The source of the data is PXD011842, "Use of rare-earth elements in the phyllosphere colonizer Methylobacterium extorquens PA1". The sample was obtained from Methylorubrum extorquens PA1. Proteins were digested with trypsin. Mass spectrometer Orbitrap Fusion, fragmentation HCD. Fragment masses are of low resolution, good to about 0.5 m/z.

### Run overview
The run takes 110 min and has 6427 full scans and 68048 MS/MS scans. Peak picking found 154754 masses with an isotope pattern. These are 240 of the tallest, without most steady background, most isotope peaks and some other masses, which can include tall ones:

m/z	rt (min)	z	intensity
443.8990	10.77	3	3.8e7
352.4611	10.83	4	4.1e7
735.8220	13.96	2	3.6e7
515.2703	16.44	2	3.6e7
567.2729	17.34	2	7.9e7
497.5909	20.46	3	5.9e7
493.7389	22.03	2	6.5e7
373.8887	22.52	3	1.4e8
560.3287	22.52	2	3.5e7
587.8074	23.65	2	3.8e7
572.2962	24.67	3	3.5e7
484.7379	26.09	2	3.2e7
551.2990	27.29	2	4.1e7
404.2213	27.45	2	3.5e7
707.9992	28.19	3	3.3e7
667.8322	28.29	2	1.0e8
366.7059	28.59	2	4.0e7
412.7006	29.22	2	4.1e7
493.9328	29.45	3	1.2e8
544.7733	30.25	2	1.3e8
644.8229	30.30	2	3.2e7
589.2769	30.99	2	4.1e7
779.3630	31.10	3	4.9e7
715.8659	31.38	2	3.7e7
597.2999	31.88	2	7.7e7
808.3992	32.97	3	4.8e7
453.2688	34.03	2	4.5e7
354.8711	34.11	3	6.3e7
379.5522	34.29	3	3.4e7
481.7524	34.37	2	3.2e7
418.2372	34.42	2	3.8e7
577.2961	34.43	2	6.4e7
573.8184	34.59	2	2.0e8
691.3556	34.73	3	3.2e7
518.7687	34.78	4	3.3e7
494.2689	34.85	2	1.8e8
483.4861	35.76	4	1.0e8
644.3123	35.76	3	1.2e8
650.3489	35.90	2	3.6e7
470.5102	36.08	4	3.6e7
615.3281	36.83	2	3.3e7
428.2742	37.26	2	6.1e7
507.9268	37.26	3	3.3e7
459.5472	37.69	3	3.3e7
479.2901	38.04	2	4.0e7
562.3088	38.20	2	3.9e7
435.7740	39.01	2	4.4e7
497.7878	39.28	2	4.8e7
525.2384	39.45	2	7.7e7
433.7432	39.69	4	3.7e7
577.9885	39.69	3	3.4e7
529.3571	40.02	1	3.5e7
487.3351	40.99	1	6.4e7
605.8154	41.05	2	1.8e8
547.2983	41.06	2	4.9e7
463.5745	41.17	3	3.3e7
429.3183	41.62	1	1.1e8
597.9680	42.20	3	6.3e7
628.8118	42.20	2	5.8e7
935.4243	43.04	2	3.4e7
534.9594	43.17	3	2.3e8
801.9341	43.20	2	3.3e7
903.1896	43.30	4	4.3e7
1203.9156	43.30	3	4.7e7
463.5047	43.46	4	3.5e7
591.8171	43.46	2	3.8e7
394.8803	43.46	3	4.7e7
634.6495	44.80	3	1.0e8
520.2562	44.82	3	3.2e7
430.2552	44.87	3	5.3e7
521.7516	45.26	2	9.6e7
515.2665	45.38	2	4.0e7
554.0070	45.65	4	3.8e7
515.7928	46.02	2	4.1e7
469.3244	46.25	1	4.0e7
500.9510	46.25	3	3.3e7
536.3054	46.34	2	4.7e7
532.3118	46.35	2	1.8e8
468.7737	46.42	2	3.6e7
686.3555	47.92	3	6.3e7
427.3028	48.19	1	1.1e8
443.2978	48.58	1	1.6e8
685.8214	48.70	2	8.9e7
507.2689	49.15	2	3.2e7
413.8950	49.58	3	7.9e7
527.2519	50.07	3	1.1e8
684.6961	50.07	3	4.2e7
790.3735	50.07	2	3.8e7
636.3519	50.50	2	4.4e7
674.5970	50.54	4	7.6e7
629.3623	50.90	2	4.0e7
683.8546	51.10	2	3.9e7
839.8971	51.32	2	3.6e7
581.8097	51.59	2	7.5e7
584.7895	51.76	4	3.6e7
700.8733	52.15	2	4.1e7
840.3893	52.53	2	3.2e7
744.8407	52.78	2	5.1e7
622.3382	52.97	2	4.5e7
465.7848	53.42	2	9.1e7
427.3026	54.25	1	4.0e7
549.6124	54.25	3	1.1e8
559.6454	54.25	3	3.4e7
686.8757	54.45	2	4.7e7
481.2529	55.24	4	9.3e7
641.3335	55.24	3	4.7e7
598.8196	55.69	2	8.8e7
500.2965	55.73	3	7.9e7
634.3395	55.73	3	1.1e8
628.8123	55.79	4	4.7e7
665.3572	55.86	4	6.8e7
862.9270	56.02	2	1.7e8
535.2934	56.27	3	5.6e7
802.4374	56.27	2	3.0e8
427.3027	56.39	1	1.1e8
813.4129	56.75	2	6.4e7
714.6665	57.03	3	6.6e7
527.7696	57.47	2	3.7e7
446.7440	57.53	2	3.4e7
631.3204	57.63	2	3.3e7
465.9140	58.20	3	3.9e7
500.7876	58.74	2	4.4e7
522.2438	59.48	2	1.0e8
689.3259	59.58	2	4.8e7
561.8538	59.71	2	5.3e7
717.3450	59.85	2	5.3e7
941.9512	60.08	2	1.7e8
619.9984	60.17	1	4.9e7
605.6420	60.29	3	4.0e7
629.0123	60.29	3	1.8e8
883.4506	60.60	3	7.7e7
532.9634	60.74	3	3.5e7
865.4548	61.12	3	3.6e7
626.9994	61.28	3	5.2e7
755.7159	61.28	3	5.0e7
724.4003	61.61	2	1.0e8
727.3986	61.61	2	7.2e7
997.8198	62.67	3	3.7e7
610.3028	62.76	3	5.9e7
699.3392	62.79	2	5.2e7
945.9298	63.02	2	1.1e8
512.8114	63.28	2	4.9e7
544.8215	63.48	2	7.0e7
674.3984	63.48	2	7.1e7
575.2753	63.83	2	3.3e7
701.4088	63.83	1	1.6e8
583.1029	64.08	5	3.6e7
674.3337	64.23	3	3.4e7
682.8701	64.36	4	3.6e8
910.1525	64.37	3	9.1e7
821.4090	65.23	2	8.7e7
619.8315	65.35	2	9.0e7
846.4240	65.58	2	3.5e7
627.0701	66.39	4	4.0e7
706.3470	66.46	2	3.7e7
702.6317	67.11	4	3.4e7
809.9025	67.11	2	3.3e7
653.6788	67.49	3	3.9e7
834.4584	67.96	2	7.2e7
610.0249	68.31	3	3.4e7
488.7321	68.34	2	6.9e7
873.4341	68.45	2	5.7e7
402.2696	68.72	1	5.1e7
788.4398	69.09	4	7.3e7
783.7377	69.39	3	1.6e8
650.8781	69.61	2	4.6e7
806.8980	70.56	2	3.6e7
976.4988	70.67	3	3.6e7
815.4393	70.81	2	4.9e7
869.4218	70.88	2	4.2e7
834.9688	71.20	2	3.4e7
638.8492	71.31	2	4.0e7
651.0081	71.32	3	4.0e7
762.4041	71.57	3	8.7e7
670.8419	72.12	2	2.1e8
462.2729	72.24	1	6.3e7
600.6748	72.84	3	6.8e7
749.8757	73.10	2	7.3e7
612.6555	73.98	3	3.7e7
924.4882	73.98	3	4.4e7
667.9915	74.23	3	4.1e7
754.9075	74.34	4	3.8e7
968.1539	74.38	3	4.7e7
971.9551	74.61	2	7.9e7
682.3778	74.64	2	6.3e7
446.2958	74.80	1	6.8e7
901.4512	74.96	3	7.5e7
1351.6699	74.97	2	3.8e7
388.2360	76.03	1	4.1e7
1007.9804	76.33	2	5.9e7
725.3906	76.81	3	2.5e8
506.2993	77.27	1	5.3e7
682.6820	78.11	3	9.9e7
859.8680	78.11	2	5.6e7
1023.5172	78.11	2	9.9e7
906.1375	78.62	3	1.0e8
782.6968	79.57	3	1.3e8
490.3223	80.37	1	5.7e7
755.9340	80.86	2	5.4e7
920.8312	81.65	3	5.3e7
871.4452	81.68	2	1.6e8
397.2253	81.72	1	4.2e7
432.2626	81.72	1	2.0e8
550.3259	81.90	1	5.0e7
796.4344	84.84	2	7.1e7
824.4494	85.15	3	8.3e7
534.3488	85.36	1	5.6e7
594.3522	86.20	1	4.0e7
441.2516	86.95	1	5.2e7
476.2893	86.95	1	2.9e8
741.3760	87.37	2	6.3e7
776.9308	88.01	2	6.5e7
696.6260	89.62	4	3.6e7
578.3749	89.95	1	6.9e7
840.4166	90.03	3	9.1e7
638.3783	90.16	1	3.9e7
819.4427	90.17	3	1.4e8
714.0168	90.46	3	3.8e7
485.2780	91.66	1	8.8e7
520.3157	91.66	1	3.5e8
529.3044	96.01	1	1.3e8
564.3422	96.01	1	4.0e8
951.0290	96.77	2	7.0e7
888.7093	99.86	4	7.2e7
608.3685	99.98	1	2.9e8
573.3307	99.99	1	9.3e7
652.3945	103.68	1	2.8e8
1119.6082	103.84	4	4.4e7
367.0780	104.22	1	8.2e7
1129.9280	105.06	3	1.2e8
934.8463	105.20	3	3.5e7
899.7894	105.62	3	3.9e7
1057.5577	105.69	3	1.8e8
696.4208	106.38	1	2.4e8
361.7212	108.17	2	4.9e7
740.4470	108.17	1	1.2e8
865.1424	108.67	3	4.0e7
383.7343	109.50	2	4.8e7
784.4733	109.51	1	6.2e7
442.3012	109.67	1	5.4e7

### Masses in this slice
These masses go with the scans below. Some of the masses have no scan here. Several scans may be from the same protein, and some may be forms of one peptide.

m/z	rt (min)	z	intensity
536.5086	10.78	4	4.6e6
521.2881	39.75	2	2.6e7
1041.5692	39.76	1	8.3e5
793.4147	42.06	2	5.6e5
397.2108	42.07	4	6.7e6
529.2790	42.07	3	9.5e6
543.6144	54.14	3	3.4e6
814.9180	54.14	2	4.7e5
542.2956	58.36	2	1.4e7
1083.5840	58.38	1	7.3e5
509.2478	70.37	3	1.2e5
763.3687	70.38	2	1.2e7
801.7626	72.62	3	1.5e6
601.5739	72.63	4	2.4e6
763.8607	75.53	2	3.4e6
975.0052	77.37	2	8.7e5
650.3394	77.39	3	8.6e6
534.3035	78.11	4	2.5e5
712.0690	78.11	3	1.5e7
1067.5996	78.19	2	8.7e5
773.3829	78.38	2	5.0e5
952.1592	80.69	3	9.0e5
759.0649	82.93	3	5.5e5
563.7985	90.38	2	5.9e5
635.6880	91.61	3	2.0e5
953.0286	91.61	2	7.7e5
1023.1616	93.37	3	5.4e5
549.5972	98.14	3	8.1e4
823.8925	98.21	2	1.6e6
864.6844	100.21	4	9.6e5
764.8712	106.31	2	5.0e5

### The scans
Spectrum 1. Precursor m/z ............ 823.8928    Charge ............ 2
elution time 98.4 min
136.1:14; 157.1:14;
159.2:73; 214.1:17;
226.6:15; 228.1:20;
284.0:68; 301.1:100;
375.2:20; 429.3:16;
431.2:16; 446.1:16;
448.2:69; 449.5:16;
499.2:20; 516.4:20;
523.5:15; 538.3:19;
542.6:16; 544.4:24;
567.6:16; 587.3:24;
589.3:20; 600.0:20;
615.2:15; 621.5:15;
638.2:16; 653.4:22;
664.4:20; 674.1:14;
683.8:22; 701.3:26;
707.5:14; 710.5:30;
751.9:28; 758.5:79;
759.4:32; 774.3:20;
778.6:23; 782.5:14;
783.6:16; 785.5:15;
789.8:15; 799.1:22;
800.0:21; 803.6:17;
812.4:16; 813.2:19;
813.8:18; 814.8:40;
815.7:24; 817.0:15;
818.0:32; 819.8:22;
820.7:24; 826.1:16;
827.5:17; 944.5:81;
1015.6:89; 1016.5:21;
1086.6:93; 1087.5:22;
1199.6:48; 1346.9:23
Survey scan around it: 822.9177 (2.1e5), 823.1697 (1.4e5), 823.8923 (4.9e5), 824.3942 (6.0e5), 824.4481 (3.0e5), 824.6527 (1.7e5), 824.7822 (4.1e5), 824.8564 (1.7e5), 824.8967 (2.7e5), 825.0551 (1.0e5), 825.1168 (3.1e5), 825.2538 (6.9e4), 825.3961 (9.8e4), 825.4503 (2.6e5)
Fragment matches:
538.3: y4
701.3: y5 +Y
758.5: y6 +G
944.5: y7 +W
1015.6: y8 +A
1086.6: y9 +A
1199.6: y10 +L
1346.9: y11 +F
674.1: y11^2+
301.1: b2 +WN
448.2: b3 +F
157.1: y1-H2O
431.2: b3-NH3
544.4: b4-NH3
615.2: b5-NH3
814.8: precursor-H2O^2+
136.1: imm(Y)
759.4: y6 isotope
1016.5: y8 isotope
1087.5: y9 isotope
ID: WNFLAAWGYAYER - 99%
Source protein: Sulfate ABC transporter substrate-binding protein (KEC54_03190, A0AAX3WGA7, Methylorubrum extorquens)

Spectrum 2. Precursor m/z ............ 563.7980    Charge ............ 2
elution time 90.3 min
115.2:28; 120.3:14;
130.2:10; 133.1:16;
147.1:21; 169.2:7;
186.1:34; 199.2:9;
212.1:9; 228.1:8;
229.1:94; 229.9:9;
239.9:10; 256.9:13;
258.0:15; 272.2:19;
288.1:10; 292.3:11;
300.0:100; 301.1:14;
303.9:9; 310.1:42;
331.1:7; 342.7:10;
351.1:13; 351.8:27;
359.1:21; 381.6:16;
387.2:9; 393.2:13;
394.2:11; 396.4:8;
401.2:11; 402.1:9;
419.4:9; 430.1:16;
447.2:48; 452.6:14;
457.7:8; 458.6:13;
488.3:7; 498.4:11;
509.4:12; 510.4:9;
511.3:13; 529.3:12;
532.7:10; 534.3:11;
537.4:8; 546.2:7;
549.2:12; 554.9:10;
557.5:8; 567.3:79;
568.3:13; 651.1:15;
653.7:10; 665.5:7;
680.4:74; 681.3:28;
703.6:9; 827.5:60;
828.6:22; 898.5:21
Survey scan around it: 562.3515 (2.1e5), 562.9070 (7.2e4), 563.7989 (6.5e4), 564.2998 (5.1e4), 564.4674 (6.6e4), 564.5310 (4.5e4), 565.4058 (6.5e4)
Fragment matches:
147.1: y1 +K
310.1: y2 +Y
567.3: y5 +GSL
680.4: y6 +L
827.5: y7 +F
898.5: y8 +A
115.2: b1 +[+43.0058]-A
229.1: b2 +N
300.0: b3 +A
447.2: b4 +F
212.1: b2-NH3
430.1: b4-NH3
272.2: a3
554.9: precursor-H2O^2+
568.3: y5 isotope
681.3: y6 isotope
828.6: y7 isotope
ID: [+43.0058]-ANAFLGSLYK - 90%
Source protein: Sulfate ABC transporter substrate-binding protein (KEC54_03190, A0AAX3WGA7, Methylorubrum extorquens)

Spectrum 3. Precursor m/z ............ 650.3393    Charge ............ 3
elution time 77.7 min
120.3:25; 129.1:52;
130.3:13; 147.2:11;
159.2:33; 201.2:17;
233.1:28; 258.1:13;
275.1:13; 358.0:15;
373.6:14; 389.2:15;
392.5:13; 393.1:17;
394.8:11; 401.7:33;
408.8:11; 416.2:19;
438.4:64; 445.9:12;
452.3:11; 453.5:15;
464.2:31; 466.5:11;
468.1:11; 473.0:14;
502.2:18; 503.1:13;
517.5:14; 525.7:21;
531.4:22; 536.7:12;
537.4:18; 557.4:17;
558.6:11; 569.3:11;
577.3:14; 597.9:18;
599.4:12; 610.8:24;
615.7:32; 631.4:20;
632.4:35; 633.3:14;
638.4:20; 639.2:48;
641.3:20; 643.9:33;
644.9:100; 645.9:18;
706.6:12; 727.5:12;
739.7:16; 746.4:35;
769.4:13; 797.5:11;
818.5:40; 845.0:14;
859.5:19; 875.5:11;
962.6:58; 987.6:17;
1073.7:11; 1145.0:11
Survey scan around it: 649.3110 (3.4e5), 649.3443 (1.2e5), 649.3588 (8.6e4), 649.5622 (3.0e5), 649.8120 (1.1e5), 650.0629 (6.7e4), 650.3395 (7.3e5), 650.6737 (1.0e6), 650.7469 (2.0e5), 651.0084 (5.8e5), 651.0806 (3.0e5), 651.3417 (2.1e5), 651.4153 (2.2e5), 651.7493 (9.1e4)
Fragment matches:
147.2: y1 +K
275.1: y2 +Q
517.5: y4 +EI
632.4: y5 +D
818.5: y6 +W
453.5: y7^2+ +S
962.6: y8 +G
845.0: y14^2+
389.2: b3 +LFK
631.4: b5 +IE
746.4: b6 +D
859.5: b7 +L
987.6: b8 +Q
129.1: y1-H2O
557.4: b10-H2O^2+
233.1: a2
120.3: imm(F)
159.2: imm(W)
633.3: y5 isotope
ID: LFKIEDLQGSWDEIQK - 99%
Source protein: Sulfate ABC transporter substrate-binding protein (KEC54_03190, A0AAX3WGA7, Methylorubrum extorquens)

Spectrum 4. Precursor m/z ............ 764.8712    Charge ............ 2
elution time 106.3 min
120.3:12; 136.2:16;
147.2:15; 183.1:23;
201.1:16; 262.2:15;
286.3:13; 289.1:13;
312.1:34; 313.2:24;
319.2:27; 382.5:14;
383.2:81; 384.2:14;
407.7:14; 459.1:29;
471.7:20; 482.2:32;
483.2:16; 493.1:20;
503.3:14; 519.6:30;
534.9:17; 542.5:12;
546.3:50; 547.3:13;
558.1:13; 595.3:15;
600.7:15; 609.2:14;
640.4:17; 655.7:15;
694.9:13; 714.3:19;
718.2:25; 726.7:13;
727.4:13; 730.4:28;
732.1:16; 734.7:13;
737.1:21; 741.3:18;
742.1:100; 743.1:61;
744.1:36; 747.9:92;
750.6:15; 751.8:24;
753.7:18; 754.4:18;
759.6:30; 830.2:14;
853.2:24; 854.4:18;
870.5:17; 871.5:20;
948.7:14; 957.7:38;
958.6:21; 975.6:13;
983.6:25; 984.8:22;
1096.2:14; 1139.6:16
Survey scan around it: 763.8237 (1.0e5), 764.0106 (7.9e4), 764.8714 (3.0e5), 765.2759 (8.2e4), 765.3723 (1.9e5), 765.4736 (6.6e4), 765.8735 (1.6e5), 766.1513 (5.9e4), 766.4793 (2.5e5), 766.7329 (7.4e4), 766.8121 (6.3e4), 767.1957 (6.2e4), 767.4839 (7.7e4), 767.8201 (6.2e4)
Fragment matches:
147.2: y1 +K
262.2: y2 +D
319.2: y3 +G
482.2: y4 +Y
595.3: y5 +L
870.5: y7 +QF
983.6: y8 +L
183.1: b2 +[-17.0265]-QA
312.1: b3 +E
383.2: b4 +A
546.3: b5 +Y
136.2: imm(Y)
384.2: b4 isotope
547.3: b5 isotope
ID: [-17.0265]-QAEAYLQFLYGDK - 99%
Source protein: Sulfate ABC transporter substrate-binding protein (KEC54_03190, A0AAX3WGA7, Methylorubrum extorquens)

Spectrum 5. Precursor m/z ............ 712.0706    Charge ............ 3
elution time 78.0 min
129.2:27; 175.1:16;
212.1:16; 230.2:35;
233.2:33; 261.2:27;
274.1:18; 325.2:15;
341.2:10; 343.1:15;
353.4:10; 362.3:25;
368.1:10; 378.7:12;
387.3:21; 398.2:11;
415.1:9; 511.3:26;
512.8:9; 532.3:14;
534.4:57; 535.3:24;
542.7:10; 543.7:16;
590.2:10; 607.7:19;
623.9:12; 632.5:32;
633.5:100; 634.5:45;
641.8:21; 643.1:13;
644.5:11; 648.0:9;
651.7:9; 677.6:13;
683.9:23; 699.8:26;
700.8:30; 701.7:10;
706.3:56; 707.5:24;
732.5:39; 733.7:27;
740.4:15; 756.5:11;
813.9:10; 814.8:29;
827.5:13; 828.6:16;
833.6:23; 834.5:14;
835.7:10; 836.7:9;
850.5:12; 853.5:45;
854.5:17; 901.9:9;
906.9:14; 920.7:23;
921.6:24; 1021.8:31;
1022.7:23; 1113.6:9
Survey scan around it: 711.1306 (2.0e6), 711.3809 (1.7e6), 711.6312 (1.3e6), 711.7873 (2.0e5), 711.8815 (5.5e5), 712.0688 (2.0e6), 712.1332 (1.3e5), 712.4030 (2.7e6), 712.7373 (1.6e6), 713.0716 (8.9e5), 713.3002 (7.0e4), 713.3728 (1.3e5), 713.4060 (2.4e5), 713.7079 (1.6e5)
Fragment matches:
175.1: y1 +R
387.3: y3 +LV
534.4: y4 +F
633.5: y5 +V
732.5: y6 +V
833.6: y7 +T
920.7: y8 +S
1021.8: y9 +T
511.3: y9^2+
641.8: y11^2+ +PY
230.2: b2 +TK
740.4: b7
853.5: b8 +L
1113.6: b10 +PY
651.7: b12^2+ +TS
632.5: y11-H2O^2+
706.3: precursor-H2O^3+
535.3: y4 isotope
634.5: y5 isotope
834.5: y7 isotope
854.5: b8 isotope
1022.7: y9 isotope
ID: TKLPNEGLPYTSTVVFLVR - 99%
Source protein: Sulfate ABC transporter substrate-binding protein (KEC54_03190, A0AAX3WGA7, Methylorubrum extorquens)

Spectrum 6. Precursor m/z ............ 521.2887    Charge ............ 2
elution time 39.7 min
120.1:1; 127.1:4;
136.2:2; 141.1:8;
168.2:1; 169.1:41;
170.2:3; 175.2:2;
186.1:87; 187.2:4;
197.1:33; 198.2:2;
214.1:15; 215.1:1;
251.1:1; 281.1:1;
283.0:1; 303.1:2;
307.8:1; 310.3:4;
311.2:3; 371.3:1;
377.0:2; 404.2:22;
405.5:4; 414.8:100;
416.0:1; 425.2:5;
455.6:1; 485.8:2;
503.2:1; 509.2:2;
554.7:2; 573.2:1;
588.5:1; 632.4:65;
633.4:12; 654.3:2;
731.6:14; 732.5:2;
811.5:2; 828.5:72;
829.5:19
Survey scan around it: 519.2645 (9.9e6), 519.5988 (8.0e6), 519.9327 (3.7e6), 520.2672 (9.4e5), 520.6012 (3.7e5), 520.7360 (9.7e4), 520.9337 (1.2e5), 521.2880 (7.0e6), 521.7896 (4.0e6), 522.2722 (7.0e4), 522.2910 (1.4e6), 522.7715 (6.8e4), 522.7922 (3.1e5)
Fragment matches:
175.2: y1 +R
404.2: y4 +TGA
632.4: y6 +LD
731.6: y7 +V
828.5: y8 +P
414.8: y8^2+
214.1: b2 +NV
311.2: b3 +P
197.1: b2-NH3
186.1: a2
633.4: y6 isotope
732.5: y7 isotope
829.5: y8 isotope
ID: NVPVLDTGAR - 99%
Source protein: Sulfate ABC transporter substrate-binding protein (KEC54_03190, A0AAX3WGA7, Methylorubrum extorquens)

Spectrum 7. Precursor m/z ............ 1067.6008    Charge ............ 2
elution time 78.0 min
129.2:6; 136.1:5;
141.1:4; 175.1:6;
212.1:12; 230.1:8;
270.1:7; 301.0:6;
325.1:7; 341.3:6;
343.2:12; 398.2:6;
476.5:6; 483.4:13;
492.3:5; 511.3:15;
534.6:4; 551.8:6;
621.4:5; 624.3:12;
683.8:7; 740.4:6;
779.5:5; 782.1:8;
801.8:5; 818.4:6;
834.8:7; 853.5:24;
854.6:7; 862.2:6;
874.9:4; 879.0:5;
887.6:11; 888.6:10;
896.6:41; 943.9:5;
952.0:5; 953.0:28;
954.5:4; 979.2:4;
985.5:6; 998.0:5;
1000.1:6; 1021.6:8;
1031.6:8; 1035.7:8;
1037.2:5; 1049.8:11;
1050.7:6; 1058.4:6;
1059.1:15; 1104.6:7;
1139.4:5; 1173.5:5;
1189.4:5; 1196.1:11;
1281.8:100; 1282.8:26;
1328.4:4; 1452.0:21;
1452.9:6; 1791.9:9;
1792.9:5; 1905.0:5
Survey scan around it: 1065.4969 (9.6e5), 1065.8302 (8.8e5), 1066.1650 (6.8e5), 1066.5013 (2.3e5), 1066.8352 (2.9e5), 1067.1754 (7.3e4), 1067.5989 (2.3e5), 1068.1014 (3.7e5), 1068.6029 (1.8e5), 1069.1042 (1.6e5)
Same neutral mass as scan 5, in a different charge state and at about the same time. The peaks in common include scan 5's b2, b7, b8, y1, y4, y9 and y9^2+.
Fragment matches:
175.1: y1 +R
534.6: y4 +FLV
1021.6: y9
511.3: y9^2+
1281.8: y11 +PY
1452.0: y13 +GL
1791.9: y16 +PNE
896.6: y16^2+
1905.0: y17 +L
953.0: y17^2+
230.1: b2 +TK
343.2: b3 +L
740.4: b7
853.5: b8 +L
782.1: y14-H2O^2+
887.6: y16-H2O^2+
212.1: b2-H2O
325.1: b3-H2O
136.1: imm(Y)
854.6: b8 isotope
1282.8: y11 isotope
1452.9: y13 isotope
1792.9: y16 isotope
ID: TKLPNEGLPYTSTVVFLVR - 99%
Source protein: Sulfate ABC transporter substrate-binding protein (KEC54_03190, A0AAX3WGA7, Methylorubrum extorquens)

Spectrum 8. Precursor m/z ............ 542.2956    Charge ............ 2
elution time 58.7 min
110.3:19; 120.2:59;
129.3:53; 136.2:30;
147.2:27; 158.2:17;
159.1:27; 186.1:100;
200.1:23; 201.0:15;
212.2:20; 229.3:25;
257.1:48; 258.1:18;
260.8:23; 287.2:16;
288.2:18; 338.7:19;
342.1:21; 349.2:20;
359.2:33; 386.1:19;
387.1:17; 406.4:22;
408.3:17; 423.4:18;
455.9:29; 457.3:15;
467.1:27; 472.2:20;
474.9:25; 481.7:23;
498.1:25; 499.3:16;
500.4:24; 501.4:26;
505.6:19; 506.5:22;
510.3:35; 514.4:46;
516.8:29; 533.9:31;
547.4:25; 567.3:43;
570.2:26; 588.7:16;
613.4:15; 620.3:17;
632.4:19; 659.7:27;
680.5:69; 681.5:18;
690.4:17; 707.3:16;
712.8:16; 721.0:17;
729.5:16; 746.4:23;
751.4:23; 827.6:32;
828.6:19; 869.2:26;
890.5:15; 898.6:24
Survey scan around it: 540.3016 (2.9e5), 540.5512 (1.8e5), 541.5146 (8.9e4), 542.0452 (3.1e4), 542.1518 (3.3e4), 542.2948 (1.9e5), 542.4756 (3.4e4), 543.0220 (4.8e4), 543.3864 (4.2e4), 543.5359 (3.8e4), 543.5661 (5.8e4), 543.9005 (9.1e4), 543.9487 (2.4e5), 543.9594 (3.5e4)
Against scan 2, the neutral mass is about 43.00 Da lighter. Recurring here: that scan's y1, y5, y6, y7 and y8. Shifted by that mass: scan 2's b2 to 186.1, b3 to 257.1.
Fragment matches:
147.2: y1 +K
423.4: y3 +LY
510.3: y4 +S
567.3: y5 +G
680.5: y6 +L
827.6: y7 +F
898.6: y8 +A
186.1: b2 +AN
257.1: b3 +A
158.2: a2
120.2: imm(F)
136.2: imm(Y)
681.5: y6 isotope
828.6: y7 isotope
ID: ANAFLGSLYK - 99%
Source protein: Sulfate ABC transporter substrate-binding protein (KEC54_03190, A0AAX3WGA7, Methylorubrum extorquens)

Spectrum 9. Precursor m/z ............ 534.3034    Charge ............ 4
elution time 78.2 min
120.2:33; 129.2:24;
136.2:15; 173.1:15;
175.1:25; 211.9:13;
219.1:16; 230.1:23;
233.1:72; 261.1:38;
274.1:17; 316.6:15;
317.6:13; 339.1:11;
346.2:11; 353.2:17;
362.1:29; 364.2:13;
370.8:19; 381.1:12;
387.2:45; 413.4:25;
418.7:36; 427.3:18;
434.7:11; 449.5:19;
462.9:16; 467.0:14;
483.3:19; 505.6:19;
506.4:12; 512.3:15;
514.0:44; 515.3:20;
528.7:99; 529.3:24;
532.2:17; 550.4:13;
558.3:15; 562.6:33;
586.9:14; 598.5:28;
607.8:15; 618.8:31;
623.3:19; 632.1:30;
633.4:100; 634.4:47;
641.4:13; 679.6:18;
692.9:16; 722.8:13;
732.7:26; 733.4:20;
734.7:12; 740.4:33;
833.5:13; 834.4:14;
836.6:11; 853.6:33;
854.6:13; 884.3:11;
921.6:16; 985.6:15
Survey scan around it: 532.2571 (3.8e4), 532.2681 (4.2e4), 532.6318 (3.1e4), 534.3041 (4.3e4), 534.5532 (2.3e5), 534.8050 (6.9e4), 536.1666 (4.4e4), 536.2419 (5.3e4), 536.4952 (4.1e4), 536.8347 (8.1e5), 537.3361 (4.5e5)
The same neutral mass as scan 7, in a different charge state and at about the same time. Recurring here: scan 7's b2, b7, b8 and y1.
Fragment matches:
175.1: y1 +R
274.1: y2 +V
387.2: y3 +L
633.4: y5 +VF
833.5: y7 +TV
641.4: y11^2+
230.1: b2 +TK
740.4: b7
370.8: b7^2+
853.6: b8 +L
427.3: b8^2+
607.8: b11^2+ +PYT
692.9: b13-H2O^2+
120.2: imm(F)
136.2: imm(Y)
634.4: y5 isotope
854.6: b8 isotope
ID: TKLPNEGLPYTSTVVFLVR - 99%
Source protein: Sulfate ABC transporter substrate-binding protein (KEC54_03190, A0AAX3WGA7, Methylorubrum extorquens)

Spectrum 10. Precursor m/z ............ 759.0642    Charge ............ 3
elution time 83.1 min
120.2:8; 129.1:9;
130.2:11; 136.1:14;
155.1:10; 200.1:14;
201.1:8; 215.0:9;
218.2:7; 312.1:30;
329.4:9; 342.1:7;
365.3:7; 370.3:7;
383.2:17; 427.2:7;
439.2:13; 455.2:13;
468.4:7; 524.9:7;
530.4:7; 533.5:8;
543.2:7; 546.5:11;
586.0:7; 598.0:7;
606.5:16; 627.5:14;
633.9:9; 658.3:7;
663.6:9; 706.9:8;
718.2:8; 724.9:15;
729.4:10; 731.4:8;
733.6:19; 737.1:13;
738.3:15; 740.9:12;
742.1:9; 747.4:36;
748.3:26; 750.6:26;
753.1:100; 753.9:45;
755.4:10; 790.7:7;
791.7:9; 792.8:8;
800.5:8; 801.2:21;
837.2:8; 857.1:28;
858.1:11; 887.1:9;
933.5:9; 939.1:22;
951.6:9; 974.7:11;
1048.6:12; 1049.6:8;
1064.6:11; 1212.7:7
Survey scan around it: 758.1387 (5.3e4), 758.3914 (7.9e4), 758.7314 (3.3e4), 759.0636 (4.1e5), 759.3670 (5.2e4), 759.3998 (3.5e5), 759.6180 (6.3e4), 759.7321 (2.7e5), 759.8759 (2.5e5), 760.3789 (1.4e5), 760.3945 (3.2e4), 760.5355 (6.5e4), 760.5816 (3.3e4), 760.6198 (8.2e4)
Fragment matches:
218.2: y2 +AK
365.3: y3 +F
1048.6: y10
524.9: y10^2+
606.5: y11^2+ +Y
857.1: y15^2+
200.1: b2 +QA
951.6: b8
1064.6: b9 +L
129.1: y1-H2O
130.2: y1-NH3
731.4: y7-NH3
312.1: b3-NH3
383.2: b4-NH3
658.3: b6-H2O
933.5: b8-H2O
633.9: b11-H2O^2+
755.4: b13-H2O^2+
753.1: precursor-H2O^3+
753.9: precursor-NH3^3+
120.2: imm(F)
136.1: imm(Y)
1049.6: y10 isotope
ID: QAEAYLQFLYGDKAQAIFAK - 99%
Source protein: Sulfate ABC transporter substrate-binding protein (KEC54_03190, A0AAX3WGA7, Methylorubrum extorquens)

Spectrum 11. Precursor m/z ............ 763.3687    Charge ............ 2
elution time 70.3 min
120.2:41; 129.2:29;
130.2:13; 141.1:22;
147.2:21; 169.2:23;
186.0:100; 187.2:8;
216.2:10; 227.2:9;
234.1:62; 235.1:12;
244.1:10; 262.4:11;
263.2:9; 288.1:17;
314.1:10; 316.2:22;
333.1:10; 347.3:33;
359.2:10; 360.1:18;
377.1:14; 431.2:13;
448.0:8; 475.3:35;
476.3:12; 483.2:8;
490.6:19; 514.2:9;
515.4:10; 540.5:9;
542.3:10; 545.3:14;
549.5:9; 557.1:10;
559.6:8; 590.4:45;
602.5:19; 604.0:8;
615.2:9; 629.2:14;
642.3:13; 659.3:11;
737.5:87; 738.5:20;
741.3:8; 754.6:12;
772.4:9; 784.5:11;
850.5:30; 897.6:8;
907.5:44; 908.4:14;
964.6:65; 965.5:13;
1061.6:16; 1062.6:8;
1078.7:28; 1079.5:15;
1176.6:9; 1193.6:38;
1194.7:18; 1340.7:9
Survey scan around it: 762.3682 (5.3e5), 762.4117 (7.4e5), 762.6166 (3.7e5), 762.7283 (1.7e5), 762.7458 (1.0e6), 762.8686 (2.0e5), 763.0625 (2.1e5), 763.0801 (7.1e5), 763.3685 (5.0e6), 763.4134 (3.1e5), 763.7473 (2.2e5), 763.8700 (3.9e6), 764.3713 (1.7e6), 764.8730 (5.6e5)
Fragment matches:
147.2: y1 +K
234.1: y2 +S
347.3: y3 +L
475.3: y4 +Q
590.4: y5 +D
737.5: y6 +F
850.5: y7 +L
907.5: y8 +G
964.6: y9 +G
483.2: y9^2+
1078.7: y10 +N
1193.6: y11 +D
1340.7: y12 +F
186.0: b2 +AN
333.1: b3 +F
129.2: y1-H2O
216.2: y2-H2O
1061.6: y10-NH3
1176.6: y11-NH3
169.2: b2-NH3
316.2: b3-NH3
431.2: b4-NH3
545.3: b5-NH3
659.3: b7-NH3
772.4: b8-NH3
754.6: precursor-H2O^2+
120.2: imm(F)
476.3: y4 isotope
738.5: y6 isotope
908.4: y8 isotope
965.5: y9 isotope
1062.6: y10-NH3 isotope
1079.5: y10 isotope
1194.7: y11 isotope
ID: ANFDNGGLFDQLSK - 99%
Source protein: Sulfate ABC transporter substrate-binding protein (KEC54_03190, A0AAX3WGA7, Methylorubrum extorquens)

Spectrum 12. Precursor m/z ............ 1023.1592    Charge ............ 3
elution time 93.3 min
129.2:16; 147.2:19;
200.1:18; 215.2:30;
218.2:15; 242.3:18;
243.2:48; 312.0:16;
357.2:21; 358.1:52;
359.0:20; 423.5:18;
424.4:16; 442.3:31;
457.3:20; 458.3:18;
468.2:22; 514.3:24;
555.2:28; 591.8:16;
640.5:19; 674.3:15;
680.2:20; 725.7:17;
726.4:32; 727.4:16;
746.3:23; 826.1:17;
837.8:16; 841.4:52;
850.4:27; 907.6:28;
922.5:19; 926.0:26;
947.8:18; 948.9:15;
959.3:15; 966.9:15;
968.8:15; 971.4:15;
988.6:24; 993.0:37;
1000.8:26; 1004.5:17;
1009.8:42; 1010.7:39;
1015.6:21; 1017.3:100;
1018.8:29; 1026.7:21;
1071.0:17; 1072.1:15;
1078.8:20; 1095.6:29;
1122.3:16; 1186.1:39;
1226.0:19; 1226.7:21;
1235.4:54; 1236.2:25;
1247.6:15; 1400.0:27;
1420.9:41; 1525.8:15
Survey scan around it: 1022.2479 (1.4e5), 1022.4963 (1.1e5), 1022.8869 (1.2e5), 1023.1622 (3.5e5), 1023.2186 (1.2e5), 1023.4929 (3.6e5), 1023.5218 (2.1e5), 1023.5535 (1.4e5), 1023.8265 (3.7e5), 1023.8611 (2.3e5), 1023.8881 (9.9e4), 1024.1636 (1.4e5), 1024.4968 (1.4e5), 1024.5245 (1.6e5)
Against scan 11, this peptide measures about 1541.73 Da heavier. Shared peaks include that scan's y1, y7, y8 and y10.
Fragment matches:
147.2: y1 +K
850.4: y7
907.6: y8 +G
1078.8: y10 +NG
1525.8: y14
1235.4: y22^2+
243.2: b2 +IE
358.1: b3 +D
129.2: y1-H2O
457.3: y4-H2O
215.2: a2
1017.3: precursor-H2O^3+
ID: IEDLQGSWDEIQKANFDNGGLFDQLSK - 90%
Source protein: Sulfate ABC transporter substrate-binding protein (KEC54_03190, A0AAX3WGA7, Methylorubrum extorquens)

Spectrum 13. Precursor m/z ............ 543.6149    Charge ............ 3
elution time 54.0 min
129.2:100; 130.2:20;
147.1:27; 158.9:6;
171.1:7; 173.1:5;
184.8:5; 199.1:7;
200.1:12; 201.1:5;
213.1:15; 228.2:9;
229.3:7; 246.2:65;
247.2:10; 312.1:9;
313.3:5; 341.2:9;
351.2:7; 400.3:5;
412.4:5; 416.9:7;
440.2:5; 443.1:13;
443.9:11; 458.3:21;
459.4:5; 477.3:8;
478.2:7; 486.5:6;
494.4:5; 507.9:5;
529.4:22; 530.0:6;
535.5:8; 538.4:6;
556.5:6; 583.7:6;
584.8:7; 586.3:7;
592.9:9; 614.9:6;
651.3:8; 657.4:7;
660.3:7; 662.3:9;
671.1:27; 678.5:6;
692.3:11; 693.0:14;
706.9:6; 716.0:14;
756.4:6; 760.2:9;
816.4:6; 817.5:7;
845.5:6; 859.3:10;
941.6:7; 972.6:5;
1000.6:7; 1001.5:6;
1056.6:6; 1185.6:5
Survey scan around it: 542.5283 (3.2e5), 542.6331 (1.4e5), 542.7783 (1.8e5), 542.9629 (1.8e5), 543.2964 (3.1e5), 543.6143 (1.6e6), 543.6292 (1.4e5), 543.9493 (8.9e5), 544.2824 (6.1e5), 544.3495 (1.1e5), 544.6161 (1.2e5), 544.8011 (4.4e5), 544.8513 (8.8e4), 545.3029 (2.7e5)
Fragment matches:
147.1: y1 +K
246.2: y2 +V
458.3: y4 +PD
657.4: y6 +AK
1000.6: y9 +DDL
651.3: y11^2+ +DW
477.3: y12^3+ +K
200.1: b2 +[+43.0058]-GV
859.3: b7
692.3: b12^2+
129.2: y1-H2O
228.2: y2-H2O
440.2: y4-H2O
584.8: y10-H2O^2+
443.1: b4 or y8^2+
459.4: y4 isotope
ID: [+43.0058]-GVKDWDDLAKPDVK - 85%
Source protein: Sulfate ABC transporter substrate-binding protein (KEC54_03190, A0AAX3WGA7, Methylorubrum extorquens)

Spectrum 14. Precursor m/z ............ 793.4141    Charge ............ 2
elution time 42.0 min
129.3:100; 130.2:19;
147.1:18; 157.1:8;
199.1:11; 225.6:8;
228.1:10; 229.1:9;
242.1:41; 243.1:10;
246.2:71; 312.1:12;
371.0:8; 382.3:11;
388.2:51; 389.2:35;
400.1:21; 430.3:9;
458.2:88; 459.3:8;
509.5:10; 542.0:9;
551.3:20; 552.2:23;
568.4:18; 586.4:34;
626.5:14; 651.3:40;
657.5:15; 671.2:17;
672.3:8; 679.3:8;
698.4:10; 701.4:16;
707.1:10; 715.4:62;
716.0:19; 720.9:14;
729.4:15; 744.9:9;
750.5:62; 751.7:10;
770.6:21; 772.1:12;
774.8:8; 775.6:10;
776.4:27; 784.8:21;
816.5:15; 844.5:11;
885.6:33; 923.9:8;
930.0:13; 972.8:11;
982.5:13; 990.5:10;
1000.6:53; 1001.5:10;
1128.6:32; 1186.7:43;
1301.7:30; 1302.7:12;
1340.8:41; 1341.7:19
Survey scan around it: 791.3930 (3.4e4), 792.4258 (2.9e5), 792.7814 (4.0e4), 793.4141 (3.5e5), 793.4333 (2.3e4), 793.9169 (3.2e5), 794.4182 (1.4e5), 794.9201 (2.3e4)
Against scan 13, the neutral mass is about 43.01 Da lighter. Shared peaks include that scan's y1, y2, y4, y6, y9 and y11^2+. Shifted by that mass: that scan's b2 to 157.1, b7 to 816.5.
Fragment matches:
147.1: y1 +K
246.2: y2 +V
458.2: y4 +PD
657.5: y6 +AK
770.6: y7 +L
885.6: y8 +D
1000.6: y9 +D
1186.7: y10 +W
1301.7: y11 +D
651.3: y11^2+
715.4: y12^2+ +K
157.1: b2 +GV
400.1: b4 +KD
701.4: b6 +WD
816.5: b7 +D
1128.6: b10 +LAK
1340.8: b12 +PD
228.1: y2-H2O
382.3: b4-H2O
129.3: a2
568.4: b5-H2O or y5-H2O
586.4: y5 or b5
982.5: b9-H2O or y9-H2O
784.8: precursor-H2O^2+
459.3: y4 isotope
1001.5: y9 isotope
1302.7: y11 isotope
1341.7: b12 isotope
ID: GVKDWDDLAKPDVK - 99%
Source protein: Sulfate ABC transporter substrate-binding protein (KEC54_03190, A0AAX3WGA7, Methylorubrum extorquens)

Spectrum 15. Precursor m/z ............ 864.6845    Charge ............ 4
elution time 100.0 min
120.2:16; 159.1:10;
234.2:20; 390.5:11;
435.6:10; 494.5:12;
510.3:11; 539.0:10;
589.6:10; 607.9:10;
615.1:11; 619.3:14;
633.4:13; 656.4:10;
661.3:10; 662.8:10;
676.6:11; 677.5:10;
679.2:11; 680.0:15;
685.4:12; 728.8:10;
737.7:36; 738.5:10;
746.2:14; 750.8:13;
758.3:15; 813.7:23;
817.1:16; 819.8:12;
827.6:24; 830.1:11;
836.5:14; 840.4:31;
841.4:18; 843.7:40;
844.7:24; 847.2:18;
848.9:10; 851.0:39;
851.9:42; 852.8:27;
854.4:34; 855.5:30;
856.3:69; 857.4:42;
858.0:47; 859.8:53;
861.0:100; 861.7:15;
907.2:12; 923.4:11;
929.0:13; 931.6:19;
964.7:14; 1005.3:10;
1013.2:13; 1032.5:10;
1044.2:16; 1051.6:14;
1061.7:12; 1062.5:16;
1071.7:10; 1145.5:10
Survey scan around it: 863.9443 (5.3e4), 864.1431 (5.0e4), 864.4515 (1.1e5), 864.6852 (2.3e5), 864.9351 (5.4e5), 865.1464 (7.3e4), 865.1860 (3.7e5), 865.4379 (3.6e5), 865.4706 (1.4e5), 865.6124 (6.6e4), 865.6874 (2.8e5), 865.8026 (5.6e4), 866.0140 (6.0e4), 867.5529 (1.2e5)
Against scan 11, the neutral mass is about 1929.99 Da heavier. The peaks in common include that scan's y2, y6 and y9.
Fragment matches:
234.2: y2 +SK
737.7: y6
964.7: y9 +GGL
827.6: y15^2+
859.8: b7
494.5: b8^2+ +Q
120.2: imm(F)
159.1: imm(W)
738.5: y6 isotope
ID: LFKIEDLQGSWDEIQKANFDNGGLFDQLSK - 90%
Source protein: Sulfate ABC transporter substrate-binding protein (KEC54_03190, A0AAX3WGA7, Methylorubrum extorquens)

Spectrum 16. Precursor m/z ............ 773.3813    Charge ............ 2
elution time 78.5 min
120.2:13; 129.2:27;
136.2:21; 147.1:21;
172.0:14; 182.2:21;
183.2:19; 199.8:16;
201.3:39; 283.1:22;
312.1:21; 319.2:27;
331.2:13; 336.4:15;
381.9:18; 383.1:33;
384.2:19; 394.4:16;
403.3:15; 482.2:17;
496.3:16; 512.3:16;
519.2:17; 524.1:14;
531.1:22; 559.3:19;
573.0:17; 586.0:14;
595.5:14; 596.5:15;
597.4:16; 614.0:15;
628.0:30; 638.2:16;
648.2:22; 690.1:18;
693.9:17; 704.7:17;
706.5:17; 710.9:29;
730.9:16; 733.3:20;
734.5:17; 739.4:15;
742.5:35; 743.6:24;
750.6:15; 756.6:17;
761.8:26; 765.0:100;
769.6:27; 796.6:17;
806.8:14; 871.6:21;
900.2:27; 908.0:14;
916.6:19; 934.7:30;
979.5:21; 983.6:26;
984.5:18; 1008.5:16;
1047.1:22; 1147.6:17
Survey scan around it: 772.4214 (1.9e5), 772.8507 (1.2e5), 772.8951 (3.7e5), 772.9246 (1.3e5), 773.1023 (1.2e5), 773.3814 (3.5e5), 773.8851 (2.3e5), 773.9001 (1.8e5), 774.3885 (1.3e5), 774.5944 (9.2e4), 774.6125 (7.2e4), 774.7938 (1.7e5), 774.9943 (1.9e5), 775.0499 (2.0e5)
Compared with scan 4, the neutral mass is about 17.02 Da heavier. Shared peaks include scan 4's y1, y3, y4, y5 and y8.
Fragment matches:
147.1: y1 +K
319.2: y3 +GD
482.2: y4 +Y
595.5: y5 +L
742.5: y6 +F
983.6: y8 +LQ
129.2: y1-H2O
182.2: b2-H2O
312.1: b3-NH3
383.1: b4-NH3
172.0: a2
120.2: imm(F)
136.2: imm(Y)
984.5: y8 isotope
ID: QAEAYLQFLYGDK - 99%
Source protein: Sulfate ABC transporter substrate-binding protein (KEC54_03190, A0AAX3WGA7, Methylorubrum extorquens)

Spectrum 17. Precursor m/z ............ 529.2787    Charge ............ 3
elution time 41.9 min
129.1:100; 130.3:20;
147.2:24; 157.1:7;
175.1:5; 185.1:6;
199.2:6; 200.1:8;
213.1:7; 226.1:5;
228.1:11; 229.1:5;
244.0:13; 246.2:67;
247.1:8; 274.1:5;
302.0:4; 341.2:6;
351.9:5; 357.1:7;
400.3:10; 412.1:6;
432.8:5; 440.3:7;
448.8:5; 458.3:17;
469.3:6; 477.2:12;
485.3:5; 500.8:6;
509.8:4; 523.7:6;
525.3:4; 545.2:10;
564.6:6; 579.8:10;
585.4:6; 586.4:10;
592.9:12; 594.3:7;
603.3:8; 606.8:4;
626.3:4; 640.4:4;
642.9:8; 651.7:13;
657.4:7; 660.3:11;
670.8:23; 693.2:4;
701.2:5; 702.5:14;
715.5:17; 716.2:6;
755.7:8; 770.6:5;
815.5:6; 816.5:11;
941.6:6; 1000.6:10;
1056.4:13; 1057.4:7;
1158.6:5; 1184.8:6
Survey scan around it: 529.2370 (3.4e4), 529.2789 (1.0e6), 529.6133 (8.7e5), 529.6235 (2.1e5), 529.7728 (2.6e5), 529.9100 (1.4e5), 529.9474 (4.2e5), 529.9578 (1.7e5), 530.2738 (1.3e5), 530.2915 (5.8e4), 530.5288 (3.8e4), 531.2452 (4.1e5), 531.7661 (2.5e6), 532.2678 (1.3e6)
Same neutral mass as scan 14, at another charge and at about the same time. The peaks in common include scan 14's b7, y1, y2, y4, y6, y7, y11^2+ and y12^2+.
Fragment matches:
147.2: y1 +K
246.2: y2 +V
458.3: y4 +PD
657.4: y6 +AK
770.6: y7 +L
651.7: y11^2+
715.5: y12^2+ +K
157.1: b2 +GV
400.3: b4 +KD
816.5: b7 +WDD
670.8: b12^2+
228.1: y2-H2O
440.3: y4-H2O
640.4: y6-NH3
129.1: a2 or y1-H2O
586.4: y5 or b5
1000.6: y9 or b9
ID: GVKDWDDLAKPDVK - 99%
Source protein: Sulfate ABC transporter substrate-binding protein (KEC54_03190, A0AAX3WGA7, Methylorubrum extorquens)

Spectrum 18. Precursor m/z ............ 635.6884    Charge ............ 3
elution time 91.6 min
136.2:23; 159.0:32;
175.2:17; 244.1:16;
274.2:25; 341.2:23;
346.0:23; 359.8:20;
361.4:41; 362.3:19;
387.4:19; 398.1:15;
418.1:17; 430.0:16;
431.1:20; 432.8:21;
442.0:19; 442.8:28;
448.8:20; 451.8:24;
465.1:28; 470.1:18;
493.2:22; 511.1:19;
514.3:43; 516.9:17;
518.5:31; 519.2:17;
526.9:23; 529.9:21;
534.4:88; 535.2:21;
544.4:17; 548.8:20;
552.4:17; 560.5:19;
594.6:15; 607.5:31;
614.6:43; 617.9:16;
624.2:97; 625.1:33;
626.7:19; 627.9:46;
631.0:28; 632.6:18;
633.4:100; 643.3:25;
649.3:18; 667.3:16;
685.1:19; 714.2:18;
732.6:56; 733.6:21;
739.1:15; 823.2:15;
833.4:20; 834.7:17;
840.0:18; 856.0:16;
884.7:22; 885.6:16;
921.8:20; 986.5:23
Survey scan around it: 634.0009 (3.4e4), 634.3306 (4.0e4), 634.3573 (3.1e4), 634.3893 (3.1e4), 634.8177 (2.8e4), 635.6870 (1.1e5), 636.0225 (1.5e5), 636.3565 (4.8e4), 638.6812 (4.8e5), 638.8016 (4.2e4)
Relative to scan 9, the neutral mass is about 229.14 Da lighter. Recurring here: that scan's y1, y2, y3, y5 and y7. Moved by the same mass: scan 9's b8 to 624.2 (b6 here).
Fragment matches:
175.2: y1 +R
274.2: y2 +V
387.4: y3 +L
534.4: y4 +F
633.4: y5 +V
732.6: y6 +V
833.4: y7 +T
624.2: b6
361.4: b7^2+ +P
442.8: b8^2+ +Y
627.9: b12-H2O^2+
493.2: b5-H2O or b9^2+
511.1: b5 or y9^2+
136.2: imm(Y)
535.2: y4 isotope
625.1: b6 isotope
733.6: y6 isotope
ID: LPNEGLPYTSTVVFLVR - 99%
Source protein: Sulfate ABC transporter substrate-binding protein (KEC54_03190, A0AAX3WGA7, Methylorubrum extorquens)

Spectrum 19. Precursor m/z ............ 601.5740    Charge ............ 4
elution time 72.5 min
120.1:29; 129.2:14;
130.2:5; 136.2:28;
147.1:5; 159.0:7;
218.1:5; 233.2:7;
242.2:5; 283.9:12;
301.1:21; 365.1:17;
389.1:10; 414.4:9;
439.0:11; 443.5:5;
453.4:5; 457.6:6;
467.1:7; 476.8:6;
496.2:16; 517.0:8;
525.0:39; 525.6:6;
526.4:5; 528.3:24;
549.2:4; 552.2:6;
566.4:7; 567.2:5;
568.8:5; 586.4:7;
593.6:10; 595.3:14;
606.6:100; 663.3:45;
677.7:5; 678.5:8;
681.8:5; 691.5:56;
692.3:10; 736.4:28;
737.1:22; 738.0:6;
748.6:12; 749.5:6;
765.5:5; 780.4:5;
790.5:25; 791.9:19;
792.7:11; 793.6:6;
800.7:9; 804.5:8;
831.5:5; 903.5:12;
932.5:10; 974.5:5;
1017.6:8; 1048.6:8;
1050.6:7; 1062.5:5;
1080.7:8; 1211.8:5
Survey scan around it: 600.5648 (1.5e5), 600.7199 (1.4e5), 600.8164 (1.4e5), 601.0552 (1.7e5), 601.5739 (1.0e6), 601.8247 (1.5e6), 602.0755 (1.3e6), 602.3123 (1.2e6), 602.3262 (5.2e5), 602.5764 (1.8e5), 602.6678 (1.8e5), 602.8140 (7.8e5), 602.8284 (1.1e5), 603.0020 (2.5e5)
Against scan 10, this peptide measures about 128.10 Da heavier. Recurring here: that scan's y2, y3, y10, y10^2+ and y11^2+.
Fragment matches:
147.1: y1 +K
218.1: y2 +A
365.1: y3 +F
748.6: y7
439.0: y8^2+ +K
496.2: y9^2+ +D
1048.6: y10 +G
525.0: y10^2+
1211.8: y11 +Y
606.6: y11^2+
663.3: y12^2+ +L
736.4: y13^2+ +F
800.7: y14^2+ +Q
528.3: b5
691.5: b6 +Y
804.5: b7 +L
932.5: b8 +Q
678.5: b11^2+ +FLY
1062.5: b9-NH3
129.2: y1-H2O or b2^2+
791.9: y14-NH3^2+ or y14-H2O^2+
120.1: imm(F)
136.2: imm(Y)
692.3: b6 isotope
749.5: y7 isotope
ID: KQAEAYLQFLYGDKAQAIFAK - 99%
Source protein: Sulfate ABC transporter substrate-binding protein (KEC54_03190, A0AAX3WGA7, Methylorubrum extorquens)

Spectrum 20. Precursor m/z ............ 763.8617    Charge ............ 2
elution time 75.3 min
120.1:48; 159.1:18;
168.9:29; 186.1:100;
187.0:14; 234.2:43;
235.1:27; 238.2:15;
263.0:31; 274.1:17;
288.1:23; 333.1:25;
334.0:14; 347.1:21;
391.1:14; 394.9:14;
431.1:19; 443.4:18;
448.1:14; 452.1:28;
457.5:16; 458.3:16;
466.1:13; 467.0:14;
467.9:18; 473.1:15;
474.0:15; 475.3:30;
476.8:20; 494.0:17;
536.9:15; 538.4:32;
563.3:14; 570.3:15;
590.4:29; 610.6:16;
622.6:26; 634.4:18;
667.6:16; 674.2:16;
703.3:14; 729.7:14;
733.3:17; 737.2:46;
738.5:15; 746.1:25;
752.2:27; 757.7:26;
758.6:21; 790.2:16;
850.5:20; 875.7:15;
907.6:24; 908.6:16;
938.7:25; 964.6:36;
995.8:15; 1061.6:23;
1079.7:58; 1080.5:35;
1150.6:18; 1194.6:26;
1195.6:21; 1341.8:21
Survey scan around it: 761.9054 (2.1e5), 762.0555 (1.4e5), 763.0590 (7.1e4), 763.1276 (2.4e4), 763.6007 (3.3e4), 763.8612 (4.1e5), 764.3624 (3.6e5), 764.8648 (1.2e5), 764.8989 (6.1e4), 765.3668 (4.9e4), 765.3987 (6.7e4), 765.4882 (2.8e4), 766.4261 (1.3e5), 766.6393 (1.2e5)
Against scan 11, this peptide measures about 0.99 Da heavier. The peaks in common include scan 11's y2, y3, y4, y5, y6, y7, y8 and y9.
Fragment matches:
234.2: y2 +SK
347.1: y3 +L
475.3: y4 +Q
590.4: y5 +D
737.2: y6 +F
850.5: y7 +L
907.6: y8 +G
964.6: y9 +G
1079.7: y10 +N[+0.9840]
1194.6: y11 +D
1341.8: y12 +F
186.1: b2 +AN
333.1: b3 +F
448.1: b4 +D
563.3: b5 +N[+0.9840]
790.2: b8 +GGL
458.3: y4-NH3
1061.6: y10-H2O
168.9: b2-NH3
431.1: b4-NH3
120.1: imm(F)
908.6: y8 isotope
1080.5: y10 isotope
1195.6: y11 isotope
ID: ANFDN[+0.9840]GGLFDQLSK - 99%
Source protein: Sulfate ABC transporter substrate-binding protein (KEC54_03190, A0AAX3WGA7, Methylorubrum extorquens)

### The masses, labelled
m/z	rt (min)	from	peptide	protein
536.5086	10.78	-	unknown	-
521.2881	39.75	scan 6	NVPVLDTGAR	Sulfate ABC transporter substrate-binding protein (A0AAX3WGA7)
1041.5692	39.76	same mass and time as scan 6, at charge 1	NVPVLDTGAR	Sulfate ABC transporter substrate-binding protein (A0AAX3WGA7)
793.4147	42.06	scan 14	GVKDWDDLAKPDVK	Sulfate ABC transporter substrate-binding protein (A0AAX3WGA7)
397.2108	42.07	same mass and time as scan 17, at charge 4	GVKDWDDLAKPDVK	Sulfate ABC transporter substrate-binding protein (A0AAX3WGA7)
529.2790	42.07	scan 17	GVKDWDDLAKPDVK	Sulfate ABC transporter substrate-binding protein (A0AAX3WGA7)
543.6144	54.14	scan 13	[+43.0058]-GVKDWDDLAKPDVK	Sulfate ABC transporter substrate-binding protein (A0AAX3WGA7)
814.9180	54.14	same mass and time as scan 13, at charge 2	[+43.0058]-GVKDWDDLAKPDVK	Sulfate ABC transporter substrate-binding protein (A0AAX3WGA7)
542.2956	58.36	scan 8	ANAFLGSLYK	Sulfate ABC transporter substrate-binding protein (A0AAX3WGA7)
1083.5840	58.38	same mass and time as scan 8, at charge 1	ANAFLGSLYK	Sulfate ABC transporter substrate-binding protein (A0AAX3WGA7)
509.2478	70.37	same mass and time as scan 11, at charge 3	ANFDNGGLFDQLSK	Sulfate ABC transporter substrate-binding protein (A0AAX3WGA7)
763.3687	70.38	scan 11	ANFDNGGLFDQLSK	Sulfate ABC transporter substrate-binding protein (A0AAX3WGA7)
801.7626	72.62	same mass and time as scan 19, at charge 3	KQAEAYLQFLYGDKAQAIFAK	Sulfate ABC transporter substrate-binding protein (A0AAX3WGA7)
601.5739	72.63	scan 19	KQAEAYLQFLYGDKAQAIFAK	Sulfate ABC transporter substrate-binding protein (A0AAX3WGA7)
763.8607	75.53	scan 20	ANFDN[+0.9840]GGLFDQLSK	Sulfate ABC transporter substrate-binding protein (A0AAX3WGA7)
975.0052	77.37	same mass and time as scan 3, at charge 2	LFKIEDLQGSWDEIQK	Sulfate ABC transporter substrate-binding protein (A0AAX3WGA7)
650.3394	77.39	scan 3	LFKIEDLQGSWDEIQK	Sulfate ABC transporter substrate-binding protein (A0AAX3WGA7)
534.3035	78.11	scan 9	TKLPNEGLPYTSTVVFLVR	Sulfate ABC transporter substrate-binding protein (A0AAX3WGA7)
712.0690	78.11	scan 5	TKLPNEGLPYTSTVVFLVR	Sulfate ABC transporter substrate-binding protein (A0AAX3WGA7)
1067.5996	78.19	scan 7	TKLPNEGLPYTSTVVFLVR	Sulfate ABC transporter substrate-binding protein (A0AAX3WGA7)
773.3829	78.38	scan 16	QAEAYLQFLYGDK	Sulfate ABC transporter substrate-binding protein (A0AAX3WGA7)
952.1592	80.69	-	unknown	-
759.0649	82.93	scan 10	QAEAYLQFLYGDKAQAIFAK	Sulfate ABC transporter substrate-binding protein (A0AAX3WGA7)
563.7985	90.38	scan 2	[+43.0058]-ANAFLGSLYK	Sulfate ABC transporter substrate-binding protein (A0AAX3WGA7)
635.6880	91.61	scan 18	LPNEGLPYTSTVVFLVR	Sulfate ABC transporter substrate-binding protein (A0AAX3WGA7)
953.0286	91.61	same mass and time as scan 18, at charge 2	LPNEGLPYTSTVVFLVR	Sulfate ABC transporter substrate-binding protein (A0AAX3WGA7)
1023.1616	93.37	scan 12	IEDLQGSWDEIQKANFDNGGLFDQLSK	Sulfate ABC transporter substrate-binding protein (A0AAX3WGA7)
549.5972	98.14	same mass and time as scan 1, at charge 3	WNFLAAWGYAYER	Sulfate ABC transporter substrate-binding protein (A0AAX3WGA7)
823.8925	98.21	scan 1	WNFLAAWGYAYER	Sulfate ABC transporter substrate-binding protein (A0AAX3WGA7)
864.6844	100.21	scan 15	LFKIEDLQGSWDEIQKANFDNGGLFDQLSK	Sulfate ABC transporter substrate-binding protein (A0AAX3WGA7)
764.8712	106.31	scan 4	[-17.0265]-QAEAYLQFLYGDK	Sulfate ABC transporter substrate-binding protein (A0AAX3WGA7)

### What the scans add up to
- Scans 1, 2, 3, 4, 5, 6, 7, 8, 9, 10, 11, 12, 13, 14, 15, 16, 17, 18, 19 and 20: 13 peptides of Sulfate ABC transporter substrate-binding protein (KEC54_03190, A0AAX3WGA7, Methylorubrum extorquens). These scans cover residues 126-144, 150-163, 177-189, 197-216, 279-299 and 323-352 of its 355 residues.